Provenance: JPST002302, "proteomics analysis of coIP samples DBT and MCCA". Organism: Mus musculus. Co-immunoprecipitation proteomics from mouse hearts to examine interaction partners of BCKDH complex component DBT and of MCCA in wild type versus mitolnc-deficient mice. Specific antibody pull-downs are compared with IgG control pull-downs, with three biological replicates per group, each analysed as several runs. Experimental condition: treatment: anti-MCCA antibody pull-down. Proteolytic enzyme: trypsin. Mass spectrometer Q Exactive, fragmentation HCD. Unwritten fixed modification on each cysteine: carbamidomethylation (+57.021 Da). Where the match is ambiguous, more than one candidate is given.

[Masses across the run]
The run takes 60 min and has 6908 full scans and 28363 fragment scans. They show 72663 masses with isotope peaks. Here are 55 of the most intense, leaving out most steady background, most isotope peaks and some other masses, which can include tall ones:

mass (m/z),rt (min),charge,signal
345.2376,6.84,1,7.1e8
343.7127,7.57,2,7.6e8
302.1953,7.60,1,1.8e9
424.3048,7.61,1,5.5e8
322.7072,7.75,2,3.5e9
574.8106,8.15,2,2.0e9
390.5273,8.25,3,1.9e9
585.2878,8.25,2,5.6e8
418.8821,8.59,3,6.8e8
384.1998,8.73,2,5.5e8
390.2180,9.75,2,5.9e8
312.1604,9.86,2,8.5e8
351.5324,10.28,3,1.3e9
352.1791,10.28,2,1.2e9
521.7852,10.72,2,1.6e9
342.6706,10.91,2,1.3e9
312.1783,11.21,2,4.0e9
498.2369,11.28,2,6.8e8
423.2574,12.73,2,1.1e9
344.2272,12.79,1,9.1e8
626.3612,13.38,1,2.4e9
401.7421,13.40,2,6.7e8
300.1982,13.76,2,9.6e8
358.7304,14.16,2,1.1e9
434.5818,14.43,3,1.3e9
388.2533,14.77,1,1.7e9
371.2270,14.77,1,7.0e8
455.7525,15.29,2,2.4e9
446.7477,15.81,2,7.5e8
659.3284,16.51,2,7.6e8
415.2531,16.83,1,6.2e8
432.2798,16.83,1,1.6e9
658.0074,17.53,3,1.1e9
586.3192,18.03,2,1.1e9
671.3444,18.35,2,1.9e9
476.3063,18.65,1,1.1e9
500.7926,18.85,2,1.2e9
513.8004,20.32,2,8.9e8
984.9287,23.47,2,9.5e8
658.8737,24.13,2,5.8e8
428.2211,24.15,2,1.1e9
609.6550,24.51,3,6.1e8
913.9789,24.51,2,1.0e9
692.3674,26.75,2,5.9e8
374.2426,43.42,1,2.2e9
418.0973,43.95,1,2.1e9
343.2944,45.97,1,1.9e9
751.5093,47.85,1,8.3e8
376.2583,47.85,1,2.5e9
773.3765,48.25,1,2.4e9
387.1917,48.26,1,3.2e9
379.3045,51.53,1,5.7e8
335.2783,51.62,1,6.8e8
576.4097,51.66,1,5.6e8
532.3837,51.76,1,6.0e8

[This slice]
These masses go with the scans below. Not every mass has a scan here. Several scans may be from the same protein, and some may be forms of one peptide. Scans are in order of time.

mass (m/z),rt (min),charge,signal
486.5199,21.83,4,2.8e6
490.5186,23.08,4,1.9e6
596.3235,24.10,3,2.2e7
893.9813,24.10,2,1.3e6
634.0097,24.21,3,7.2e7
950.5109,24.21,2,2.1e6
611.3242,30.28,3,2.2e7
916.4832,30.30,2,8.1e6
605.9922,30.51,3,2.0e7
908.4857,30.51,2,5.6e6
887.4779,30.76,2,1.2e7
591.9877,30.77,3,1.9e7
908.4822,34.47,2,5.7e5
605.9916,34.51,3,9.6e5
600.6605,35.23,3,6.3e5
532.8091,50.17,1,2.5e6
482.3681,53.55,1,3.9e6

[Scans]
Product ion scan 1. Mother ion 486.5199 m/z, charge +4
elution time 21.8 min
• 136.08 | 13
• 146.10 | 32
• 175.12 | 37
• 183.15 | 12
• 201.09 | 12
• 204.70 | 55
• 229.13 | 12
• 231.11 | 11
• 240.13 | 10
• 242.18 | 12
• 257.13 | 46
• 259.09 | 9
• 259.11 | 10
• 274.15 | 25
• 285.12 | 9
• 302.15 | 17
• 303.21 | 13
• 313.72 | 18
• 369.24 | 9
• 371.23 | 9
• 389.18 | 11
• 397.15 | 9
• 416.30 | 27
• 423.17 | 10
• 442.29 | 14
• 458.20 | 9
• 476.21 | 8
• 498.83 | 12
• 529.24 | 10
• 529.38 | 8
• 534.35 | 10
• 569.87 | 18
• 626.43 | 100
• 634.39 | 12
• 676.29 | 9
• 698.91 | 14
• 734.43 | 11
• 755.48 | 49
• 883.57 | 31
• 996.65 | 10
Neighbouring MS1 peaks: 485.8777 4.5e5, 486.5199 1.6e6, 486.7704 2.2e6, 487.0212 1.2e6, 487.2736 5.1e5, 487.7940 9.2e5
Putative IDs: {"[Delta:H(2)C(2)]-QFSSAEEAALKEPIIKR": "90%"}
Source protein: Methylcrotonoyl-CoA carboxylase beta chain, mitochondrial (Mccc2, Q3ULD5)
What each peak is:
- 175.12: y1
- 303.21: y2
- 416.30: y3
- 529.38: y4
- 626.43: y5
- 313.72: y5²⁺
- 755.48: y6
- 883.57: y7
- 442.29: y7²⁺
- 996.65: y8
- 498.83: y8²⁺
- 534.35: y9²⁺
- 569.87: y10²⁺
- 634.39: y11²⁺
- 698.91: y12²⁺
- 734.43: y13²⁺
- 302.15: b2
- 389.18: b3
- 476.21: b4
- 676.29: b6
- 369.24: y6-H2O²⁺
- 285.12: b2-NH3
- 458.20: b4-H2O
- 529.24: b5-H2O
- 274.15: a2
- 201.09: int. AE
- 242.18: int. LK
- 259.09: int. EE
- 371.23: int. LKE

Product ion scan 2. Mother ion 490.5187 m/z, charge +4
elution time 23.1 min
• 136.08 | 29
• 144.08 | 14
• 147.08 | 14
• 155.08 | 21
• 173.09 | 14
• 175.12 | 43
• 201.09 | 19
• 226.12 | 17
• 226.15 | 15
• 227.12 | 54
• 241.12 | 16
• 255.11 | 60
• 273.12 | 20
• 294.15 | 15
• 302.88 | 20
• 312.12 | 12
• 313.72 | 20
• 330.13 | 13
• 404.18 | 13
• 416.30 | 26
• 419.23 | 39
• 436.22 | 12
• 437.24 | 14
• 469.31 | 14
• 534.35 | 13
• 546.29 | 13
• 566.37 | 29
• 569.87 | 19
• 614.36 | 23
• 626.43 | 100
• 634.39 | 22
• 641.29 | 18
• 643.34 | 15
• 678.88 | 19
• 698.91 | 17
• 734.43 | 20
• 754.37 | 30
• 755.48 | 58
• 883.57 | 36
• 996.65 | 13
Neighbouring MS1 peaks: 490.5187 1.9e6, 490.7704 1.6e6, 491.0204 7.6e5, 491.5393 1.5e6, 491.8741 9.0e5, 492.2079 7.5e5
Against scan 1, this peptide measures about 16.00 Da heavier. The peaks in common include scan 1's y6, y7, y8, y9²⁺, y10²⁺, y11²⁺, y12²⁺ and y13²⁺.
Putative IDs: {"[Acetyl]-QFSSAEEAALKEPIIKR": "70%"}
Source protein: Methylcrotonoyl-CoA carboxylase beta chain, mitochondrial (Mccc2, Q3ULD5), if the peptide is right
What each peak is:
- 175.12: y1
- 416.30: y3
- 626.43: y5
- 313.72: y5²⁺
- 755.48: y6
- 883.57: y7
- 996.65: y8
- 534.35: y9²⁺
- 569.87: y10²⁺
- 634.39: y11²⁺
- 698.91: y12²⁺
- 734.43: y13²⁺
- 312.12: int. AEE-H2O
- 330.13: int. AEE

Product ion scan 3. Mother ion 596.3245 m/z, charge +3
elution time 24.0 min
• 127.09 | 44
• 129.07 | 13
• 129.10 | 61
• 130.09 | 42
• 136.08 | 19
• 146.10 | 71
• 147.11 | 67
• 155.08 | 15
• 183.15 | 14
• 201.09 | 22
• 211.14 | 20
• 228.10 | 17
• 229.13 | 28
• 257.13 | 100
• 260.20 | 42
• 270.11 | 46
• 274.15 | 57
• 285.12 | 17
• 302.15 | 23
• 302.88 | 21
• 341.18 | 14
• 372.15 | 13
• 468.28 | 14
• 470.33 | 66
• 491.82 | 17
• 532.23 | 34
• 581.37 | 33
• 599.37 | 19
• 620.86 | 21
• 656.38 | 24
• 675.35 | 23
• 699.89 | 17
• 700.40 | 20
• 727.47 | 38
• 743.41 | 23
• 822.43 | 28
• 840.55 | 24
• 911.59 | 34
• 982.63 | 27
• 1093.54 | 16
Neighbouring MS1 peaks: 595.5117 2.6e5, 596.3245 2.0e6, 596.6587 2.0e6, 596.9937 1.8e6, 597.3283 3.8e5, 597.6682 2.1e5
Relative to scan 1, this peptide measures about 156.10 Da lighter. Recurring here: that scan's b2. Shifted by that mass: scan 1's y2 to 147.11 (y1 here), y3 to 260.20 (y2 here), y5 to 470.33 (y4 here), y6 to 599.37 (y5 here), y7 to 727.47 (y6 here).
Putative IDs: {"[Delta:H(2)C(2)]-QFSSAEEAALKEPIIK": "85%"}
Source protein: Methylcrotonoyl-CoA carboxylase beta chain, mitochondrial (Mccc2, Q3ULD5)
What each peak is:
- 147.11: y1
- 260.20: y2
- 470.33: y4
- 599.37: y5
- 727.47: y6
- 840.55: y7
- 911.59: y8
- 982.63: y9
- 491.82: y9²⁺
- 620.86: y11²⁺
- 656.38: y12²⁺
- 699.89: y13²⁺
- 743.41: y14²⁺
- 155.08: b1
- 302.15: b2
- 129.10: y1-H2O
- 130.09: y1-NH3
- 581.37: y5-H2O
- 285.12: b2-NH3
- 372.15: b3-NH3
- 127.09: a1
- 274.15: a2
- 183.15: int. PI-CO
- 201.09: int. AE
- 211.14: int. PI
- 468.28: int. LKEP
- 700.40: y13²⁺ iso1

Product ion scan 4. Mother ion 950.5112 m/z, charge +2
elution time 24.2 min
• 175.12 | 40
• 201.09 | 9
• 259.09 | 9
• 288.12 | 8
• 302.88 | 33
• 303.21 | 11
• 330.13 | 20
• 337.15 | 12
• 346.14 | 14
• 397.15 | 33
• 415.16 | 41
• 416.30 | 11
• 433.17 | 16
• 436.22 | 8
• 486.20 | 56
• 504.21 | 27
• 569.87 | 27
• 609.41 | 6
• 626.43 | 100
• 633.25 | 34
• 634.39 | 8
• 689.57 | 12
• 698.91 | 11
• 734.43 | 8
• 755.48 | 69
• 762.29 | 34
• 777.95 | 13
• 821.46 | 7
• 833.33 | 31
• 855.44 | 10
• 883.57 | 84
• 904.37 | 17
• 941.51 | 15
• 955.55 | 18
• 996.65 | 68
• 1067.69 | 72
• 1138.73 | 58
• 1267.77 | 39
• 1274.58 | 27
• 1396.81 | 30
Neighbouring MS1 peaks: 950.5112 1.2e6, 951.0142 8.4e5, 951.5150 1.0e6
Against scan 1, this peptide measures about 43.04 Da lighter. Recurring here: that scan's y5, y6, y7, y8, y10²⁺, y11²⁺, y12²⁺ and y13²⁺. Shifted by that mass: scan 1's b3 to 346.14, b4 to 433.17, b6 to 633.25.
Putative IDs: {"[Gln->pyro-Glu]-QFSSAEEAALKEPIIKR": "99%"}
Source protein: Methylcrotonoyl-CoA carboxylase beta chain, mitochondrial (Mccc2, Q3ULD5)
What each peak is:
- 175.12: y1
- 303.21: y2
- 416.30: y3
- 626.43: y5
- 755.48: y6
- 883.57: y7
- 996.65: y8
- 1067.69: y9
- 1138.73: y10
- 569.87: y10²⁺
- 1267.77: y11
- 634.39: y11²⁺
- 1396.81: y12
- 698.91: y12²⁺
- 734.43: y13²⁺
- 777.95: y14²⁺
- 821.46: y15²⁺
- 346.14: b3
- 433.17: b4
- 504.21: b5
- 633.25: b6
- 762.29: b7
- 833.33: b8
- 904.37: b9
- 1274.58: b12
- 609.41: y5-NH3
- 415.16: b4-H2O
- 486.20: b5-H2O
- 941.51: parent-H2O²⁺
- 201.09: int. AE
- 259.09: int. EE
- 288.12: int. SAE
- 330.13: int. AEE

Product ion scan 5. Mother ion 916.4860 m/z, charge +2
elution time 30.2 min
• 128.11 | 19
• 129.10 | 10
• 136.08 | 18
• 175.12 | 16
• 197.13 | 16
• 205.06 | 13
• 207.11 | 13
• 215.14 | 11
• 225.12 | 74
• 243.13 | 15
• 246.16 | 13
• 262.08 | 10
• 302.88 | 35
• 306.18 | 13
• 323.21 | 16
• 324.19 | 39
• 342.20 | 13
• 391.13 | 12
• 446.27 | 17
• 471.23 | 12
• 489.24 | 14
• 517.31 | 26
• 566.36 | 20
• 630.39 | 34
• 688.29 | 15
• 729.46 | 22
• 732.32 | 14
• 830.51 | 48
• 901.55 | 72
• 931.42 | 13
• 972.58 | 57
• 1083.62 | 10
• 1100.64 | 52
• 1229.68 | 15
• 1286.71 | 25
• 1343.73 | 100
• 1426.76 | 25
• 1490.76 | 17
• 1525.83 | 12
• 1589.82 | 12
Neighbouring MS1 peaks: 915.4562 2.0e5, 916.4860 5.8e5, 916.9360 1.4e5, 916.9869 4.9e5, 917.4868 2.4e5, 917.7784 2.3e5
Putative IDs: {"[Acetyl]-ISVM[Oxidation]GGEQAATVLATVAR": "80%"}
Source protein: Methylcrotonoyl-CoA carboxylase beta chain, mitochondrial (Mccc2, Q3ULD5), if the peptide is right
What each peak is:
- 175.12: y1
- 246.16: y2
- 446.27: y4
- 517.31: y5
- 630.39: y6
- 729.46: y7
- 830.51: y8
- 901.55: y9
- 972.58: y10
- 1100.64: y11
- 1229.68: y12
- 1286.71: y13
- 1343.73: y14
- 1490.76: y15
- 1589.82: y16
- 243.13: b2
- 342.20: b3
- 489.24: b4
- 732.32: b7
- 931.42: b9
- 1083.62: y11-NH3
- 1426.76: y15-CH4SO
- 1525.83: y16-CH4SO
- 225.12: b2-H2O
- 324.19: b3-H2O
- 471.23: b4-H2O
- 128.11: a1
- 215.14: a2
- 205.06: int. M[Oxidation]G
- 262.08: int. M[Oxidation]GG
- 391.13: int. M[Oxidation]GGE

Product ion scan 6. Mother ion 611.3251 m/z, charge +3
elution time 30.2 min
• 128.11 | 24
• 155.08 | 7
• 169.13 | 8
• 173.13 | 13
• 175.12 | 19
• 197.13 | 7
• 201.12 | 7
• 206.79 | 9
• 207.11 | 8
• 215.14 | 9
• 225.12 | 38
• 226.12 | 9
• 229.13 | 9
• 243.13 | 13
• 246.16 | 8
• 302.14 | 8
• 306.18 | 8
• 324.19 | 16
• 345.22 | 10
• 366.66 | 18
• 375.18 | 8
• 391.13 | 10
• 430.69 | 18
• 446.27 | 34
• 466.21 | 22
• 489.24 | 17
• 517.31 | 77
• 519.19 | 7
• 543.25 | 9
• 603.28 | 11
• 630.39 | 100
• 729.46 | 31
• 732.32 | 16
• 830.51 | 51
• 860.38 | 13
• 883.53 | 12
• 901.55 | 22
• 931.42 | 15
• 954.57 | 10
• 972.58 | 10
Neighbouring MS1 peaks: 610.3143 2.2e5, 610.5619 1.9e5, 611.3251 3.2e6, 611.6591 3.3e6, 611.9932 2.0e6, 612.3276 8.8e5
Putative IDs: {"[Acetyl]-ISVM[Oxidation]GGEQAATVLATVAR": "85%"}
Source protein: Methylcrotonoyl-CoA carboxylase beta chain, mitochondrial (Mccc2, Q3ULD5)
What each peak is:
- 175.12: y1
- 246.16: y2
- 345.22: y3
- 446.27: y4
- 517.31: y5
- 630.39: y6
- 729.46: y7
- 830.51: y8
- 901.55: y9
- 972.58: y10
- 243.13: b2
- 489.24: b4
- 603.28: b6
- 732.32: b7
- 860.38: b8
- 931.42: b9
- 229.13: y2-NH3
- 883.53: y9-H2O
- 954.57: y10-H2O
- 225.12: b2-H2O
- 324.19: b3-H2O
- 128.11: a1
- 215.14: a2
- 173.13: int. TV-CO
- 201.12: int. TV
- 391.13: int. M[Oxidation]GGE

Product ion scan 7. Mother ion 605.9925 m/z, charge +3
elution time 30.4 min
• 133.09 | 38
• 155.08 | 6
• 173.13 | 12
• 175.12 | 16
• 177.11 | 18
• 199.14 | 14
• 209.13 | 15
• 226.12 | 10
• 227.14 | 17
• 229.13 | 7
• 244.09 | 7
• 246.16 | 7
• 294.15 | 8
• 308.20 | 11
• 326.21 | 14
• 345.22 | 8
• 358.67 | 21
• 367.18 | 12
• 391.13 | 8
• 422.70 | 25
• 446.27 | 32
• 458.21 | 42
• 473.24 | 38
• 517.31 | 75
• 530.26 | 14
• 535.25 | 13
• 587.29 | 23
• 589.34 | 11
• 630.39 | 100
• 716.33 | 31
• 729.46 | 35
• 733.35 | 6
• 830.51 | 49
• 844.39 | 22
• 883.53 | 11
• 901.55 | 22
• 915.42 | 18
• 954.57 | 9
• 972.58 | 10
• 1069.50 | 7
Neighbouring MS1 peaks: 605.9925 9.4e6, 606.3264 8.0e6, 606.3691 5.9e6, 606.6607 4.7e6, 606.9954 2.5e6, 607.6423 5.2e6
Against scan 6, this peptide measures about 16.00 Da lighter. Shared peaks include scan 6's y3, y4, y5, y6, y7, y8, y9 and y10. Moved by the same mass: scan 6's b2 to 227.14, b4 to 473.24, b6 to 587.29, b7 to 716.33, b8 to 844.39.
Putative IDs: {"[Delta:H(2)C(2)]-ISVM[Oxidation]GGEQAATVLATVAR": "90%"}
Source protein: Methylcrotonoyl-CoA carboxylase beta chain, mitochondrial (Mccc2, Q3ULD5)
What each peak is:
- 175.12: y1
- 246.16: y2
- 345.22: y3
- 446.27: y4
- 517.31: y5
- 630.39: y6
- 729.46: y7
- 830.51: y8
- 901.55: y9
- 972.58: y10
- 227.14: b2
- 326.21: b3
- 473.24: b4
- 530.26: b5
- 587.29: b6
- 716.33: b7
- 844.39: b8
- 915.42: b9
- 229.13: y2-NH3
- 883.53: y9-H2O
- 954.57: y10-H2O
- 209.13: b2-H2O
- 308.20: b3-H2O
- 1069.50: b11-H2O
- 199.14: a2
- 244.09: int. GGE
- 391.13: int. M[Oxidation]GGE

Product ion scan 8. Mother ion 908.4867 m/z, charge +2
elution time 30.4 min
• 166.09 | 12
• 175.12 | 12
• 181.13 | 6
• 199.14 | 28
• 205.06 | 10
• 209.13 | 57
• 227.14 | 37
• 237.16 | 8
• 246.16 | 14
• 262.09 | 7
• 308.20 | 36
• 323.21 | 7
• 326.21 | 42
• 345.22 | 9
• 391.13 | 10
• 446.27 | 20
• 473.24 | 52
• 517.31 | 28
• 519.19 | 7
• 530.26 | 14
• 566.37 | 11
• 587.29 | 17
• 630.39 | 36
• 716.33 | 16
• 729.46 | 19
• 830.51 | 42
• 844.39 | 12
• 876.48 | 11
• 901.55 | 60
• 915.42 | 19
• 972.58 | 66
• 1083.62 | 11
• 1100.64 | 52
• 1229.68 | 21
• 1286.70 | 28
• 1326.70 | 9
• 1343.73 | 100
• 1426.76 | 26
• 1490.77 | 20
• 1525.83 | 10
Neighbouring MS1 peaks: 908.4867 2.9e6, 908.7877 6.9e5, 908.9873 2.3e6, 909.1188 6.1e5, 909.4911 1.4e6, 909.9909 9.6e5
The same neutral mass as scan 7, at another charge and at about the same time. The peaks in common include scan 7's y3, y4, y5, y6, y7, y8, y9 and y10.
Putative IDs: {"[Delta:H(2)C(2)]-ISVM[Oxidation]GGEQAATVLATVAR": "90%"}
Source protein: Methylcrotonoyl-CoA carboxylase beta chain, mitochondrial (Mccc2, Q3ULD5)
What each peak is:
- 175.12: y1
- 246.16: y2
- 345.22: y3
- 446.27: y4
- 517.31: y5
- 630.39: y6
- 729.46: y7
- 830.51: y8
- 901.55: y9
- 972.58: y10
- 1100.64: y11
- 1229.68: y12
- 1286.70: y13
- 1343.73: y14
- 1490.77: y15
- 227.14: b2
- 326.21: b3
- 473.24: b4
- 530.26: b5
- 587.29: b6
- 716.33: b7
- 844.39: b8
- 915.42: b9
- 1083.62: y11-NH3
- 1326.70: y14-NH3
- 1426.76: y15-CH4SO
- 1525.83: y16-CH4SO
- 209.13: b2-H2O
- 308.20: b3-H2O
- 199.14: a2
- 876.48: parent-CH4SO²⁺
- 205.06: int. M[Oxidation]G
- 262.09: int. M[Oxidation]GG
- 391.13: int. M[Oxidation]GGE

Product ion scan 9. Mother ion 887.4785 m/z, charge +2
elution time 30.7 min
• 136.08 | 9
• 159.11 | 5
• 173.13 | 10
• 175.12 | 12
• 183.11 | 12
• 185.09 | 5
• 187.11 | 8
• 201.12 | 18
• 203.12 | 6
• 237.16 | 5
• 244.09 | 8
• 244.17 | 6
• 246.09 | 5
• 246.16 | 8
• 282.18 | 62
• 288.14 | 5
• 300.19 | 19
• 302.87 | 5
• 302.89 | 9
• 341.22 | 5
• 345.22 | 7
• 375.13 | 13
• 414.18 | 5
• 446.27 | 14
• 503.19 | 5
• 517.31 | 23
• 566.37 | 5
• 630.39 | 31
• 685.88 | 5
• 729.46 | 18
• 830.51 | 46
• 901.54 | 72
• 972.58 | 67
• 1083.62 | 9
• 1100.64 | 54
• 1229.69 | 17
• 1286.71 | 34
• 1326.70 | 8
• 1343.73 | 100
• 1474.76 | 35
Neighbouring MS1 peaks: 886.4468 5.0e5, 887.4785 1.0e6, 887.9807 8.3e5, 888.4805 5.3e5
Relative to scan 7, the neutral mass is about 42.01 Da lighter. Shared peaks include scan 7's y3, y4, y5, y6, y7, y8, y9 and y10.
Putative IDs: {"ISVMGGEQAATVLATVAR": "99%"}
Source protein: Methylcrotonoyl-CoA carboxylase beta chain, mitochondrial (Mccc2, Q3ULD5)
What each peak is:
- 175.12: y1
- 246.16: y2
- 345.22: y3
- 446.27: y4
- 517.31: y5
- 630.39: y6
- 729.46: y7
- 830.51: y8
- 901.54: y9
- 972.58: y10
- 1100.64: y11
- 1229.69: y12
- 1286.71: y13
- 1343.73: y14
- 1474.76: y15
- 201.12: b2
- 300.19: b3
- 1083.62: y11-NH3
- 1326.70: y14-NH3
- 183.11: b2-H2O
- 282.18: b3-H2O
- 173.13: a2
- 159.11: int. SV-CO
- 187.11: int. SV
- 244.09: int. GGE
- 246.09: int. MGG
- 288.14: int. VMG
- 375.13: int. MGGE

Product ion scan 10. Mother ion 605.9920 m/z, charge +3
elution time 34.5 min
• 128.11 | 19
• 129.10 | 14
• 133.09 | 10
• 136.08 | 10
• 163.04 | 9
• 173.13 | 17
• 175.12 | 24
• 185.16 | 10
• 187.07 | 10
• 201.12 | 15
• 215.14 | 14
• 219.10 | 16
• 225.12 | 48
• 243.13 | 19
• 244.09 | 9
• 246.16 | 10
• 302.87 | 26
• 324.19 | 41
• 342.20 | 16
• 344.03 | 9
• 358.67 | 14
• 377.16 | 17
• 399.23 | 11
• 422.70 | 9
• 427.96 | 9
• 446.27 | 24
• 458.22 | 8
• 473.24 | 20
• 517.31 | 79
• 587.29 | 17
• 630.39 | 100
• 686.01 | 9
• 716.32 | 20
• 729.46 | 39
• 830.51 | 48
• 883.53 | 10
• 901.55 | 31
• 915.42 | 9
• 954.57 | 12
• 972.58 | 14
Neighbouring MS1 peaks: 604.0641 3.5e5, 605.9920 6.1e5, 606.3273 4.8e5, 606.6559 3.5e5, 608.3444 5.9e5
Relative to scan 6, the neutral mass is about 16.00 Da lighter. The peaks in common include scan 6's y2, y4, y5, y6, y7, y8, y9 and y10. Moved by the same mass: that scan's b4 to 473.24, b6 to 587.29, b7 to 716.32, b9 to 915.42.
Putative IDs: {"[Acetyl]-ISVMGGEQAATVLATVAR": "85%"}
Source protein: Methylcrotonoyl-CoA carboxylase beta chain, mitochondrial (Mccc2, Q3ULD5)
What each peak is:
- 175.12: y1
- 246.16: y2
- 446.27: y4
- 517.31: y5
- 630.39: y6
- 729.46: y7
- 830.51: y8
- 901.55: y9
- 972.58: y10
- 243.13: b2
- 342.20: b3
- 473.24: b4
- 587.29: b6
- 716.32: b7
- 915.42: b9
- 883.53: y9-H2O
- 954.57: y10-H2O
- 225.12: b2-H2O
- 324.19: b3-H2O
- 128.11: a1
- 215.14: a2
- 173.13: int. TV-CO
- 187.07: int. GE
- 201.12: int. TV
- 244.09: int. GGE

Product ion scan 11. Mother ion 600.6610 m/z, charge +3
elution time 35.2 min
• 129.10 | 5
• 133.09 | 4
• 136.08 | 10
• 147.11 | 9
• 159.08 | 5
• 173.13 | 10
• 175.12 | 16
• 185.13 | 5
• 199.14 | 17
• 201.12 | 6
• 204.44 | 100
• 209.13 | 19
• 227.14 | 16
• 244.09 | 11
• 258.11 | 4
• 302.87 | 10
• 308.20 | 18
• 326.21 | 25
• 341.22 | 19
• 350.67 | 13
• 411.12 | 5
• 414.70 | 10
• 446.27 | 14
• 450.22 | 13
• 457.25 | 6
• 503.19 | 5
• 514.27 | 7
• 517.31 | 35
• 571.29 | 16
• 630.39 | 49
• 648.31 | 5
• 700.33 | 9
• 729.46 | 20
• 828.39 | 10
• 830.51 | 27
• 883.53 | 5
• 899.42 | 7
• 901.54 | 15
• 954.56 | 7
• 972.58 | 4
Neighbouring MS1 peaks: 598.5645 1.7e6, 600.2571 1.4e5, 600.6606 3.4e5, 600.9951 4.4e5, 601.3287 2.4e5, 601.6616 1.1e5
Relative to scan 7, this peptide measures about 15.99 Da lighter. Shared peaks include that scan's y1, y4, y5, y6, y7, y8, y9 and y10. Moved by the same mass: scan 7's b4 to 457.25, b5 to 514.27, b6 to 571.29, b7 to 700.33, b8 to 828.39.
Putative IDs: {"[Delta:H(2)C(2)]-ISVMGGEQAATVLATVAR": "85%"}
Source protein: Methylcrotonoyl-CoA carboxylase beta chain, mitochondrial (Mccc2, Q3ULD5)
What each peak is:
- 175.12: y1
- 446.27: y4
- 517.31: y5
- 630.39: y6
- 729.46: y7
- 830.51: y8
- 901.54: y9
- 972.58: y10
- 227.14: b2
- 326.21: b3
- 457.25: b4
- 514.27: b5
- 571.29: b6
- 700.33: b7
- 828.39: b8
- 899.42: b9
- 883.53: y9-H2O
- 954.56: y10-H2O
- 209.13: b2-H2O
- 308.20: b3-H2O
- 199.14: a2
- 173.13: int. TV-CO
- 185.13: int. LA
- 201.12: int. TV
- 244.09: int. GGE
- 258.11: int. EQ

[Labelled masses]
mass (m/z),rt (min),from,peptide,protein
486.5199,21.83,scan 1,[Delta:H(2)C(2)]-QFSSAEEAALKEPIIKR,Mccc2
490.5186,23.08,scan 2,[Acetyl]-QFSSAEEAALKEPIIKR (uncertain),"Mccc2, if the peptide is right"
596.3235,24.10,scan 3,[Delta:H(2)C(2)]-QFSSAEEAALKEPIIK,Mccc2
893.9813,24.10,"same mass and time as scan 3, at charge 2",[Delta:H(2)C(2)]-QFSSAEEAALKEPIIK,Mccc2
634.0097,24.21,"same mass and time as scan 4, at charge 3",[Gln->pyro-Glu]-QFSSAEEAALKEPIIKR,Mccc2
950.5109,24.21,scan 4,[Gln->pyro-Glu]-QFSSAEEAALKEPIIKR,Mccc2
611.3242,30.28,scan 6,[Acetyl]-ISVM[Oxidation]GGEQAATVLATVAR,Mccc2
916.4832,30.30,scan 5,[Acetyl]-ISVM[Oxidation]GGEQAATVLATVAR (uncertain),"Mccc2, if the peptide is right"
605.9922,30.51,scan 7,[Delta:H(2)C(2)]-ISVM[Oxidation]GGEQAATVLATVAR,Mccc2
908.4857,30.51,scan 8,[Delta:H(2)C(2)]-ISVM[Oxidation]GGEQAATVLATVAR,Mccc2
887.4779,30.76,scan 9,ISVMGGEQAATVLATVAR,Mccc2
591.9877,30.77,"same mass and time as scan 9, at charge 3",ISVMGGEQAATVLATVAR,Mccc2
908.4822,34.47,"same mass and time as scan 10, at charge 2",[Acetyl]-ISVMGGEQAATVLATVAR,Mccc2
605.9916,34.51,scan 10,[Acetyl]-ISVMGGEQAATVLATVAR,Mccc2
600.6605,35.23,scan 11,[Delta:H(2)C(2)]-ISVMGGEQAATVLATVAR,Mccc2
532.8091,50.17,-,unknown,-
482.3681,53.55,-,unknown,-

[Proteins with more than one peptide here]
- Scans 1, 3, 4, 6, 7, 8, 9, 10 and 11: 3 peptides of Methylcrotonoyl-CoA carboxylase beta chain, mitochondrial (Mccc2, Q3ULD5). These scans cover residues 470-487 and 496-512 of its 563 residues. Scans 2 and 5 may belong here too.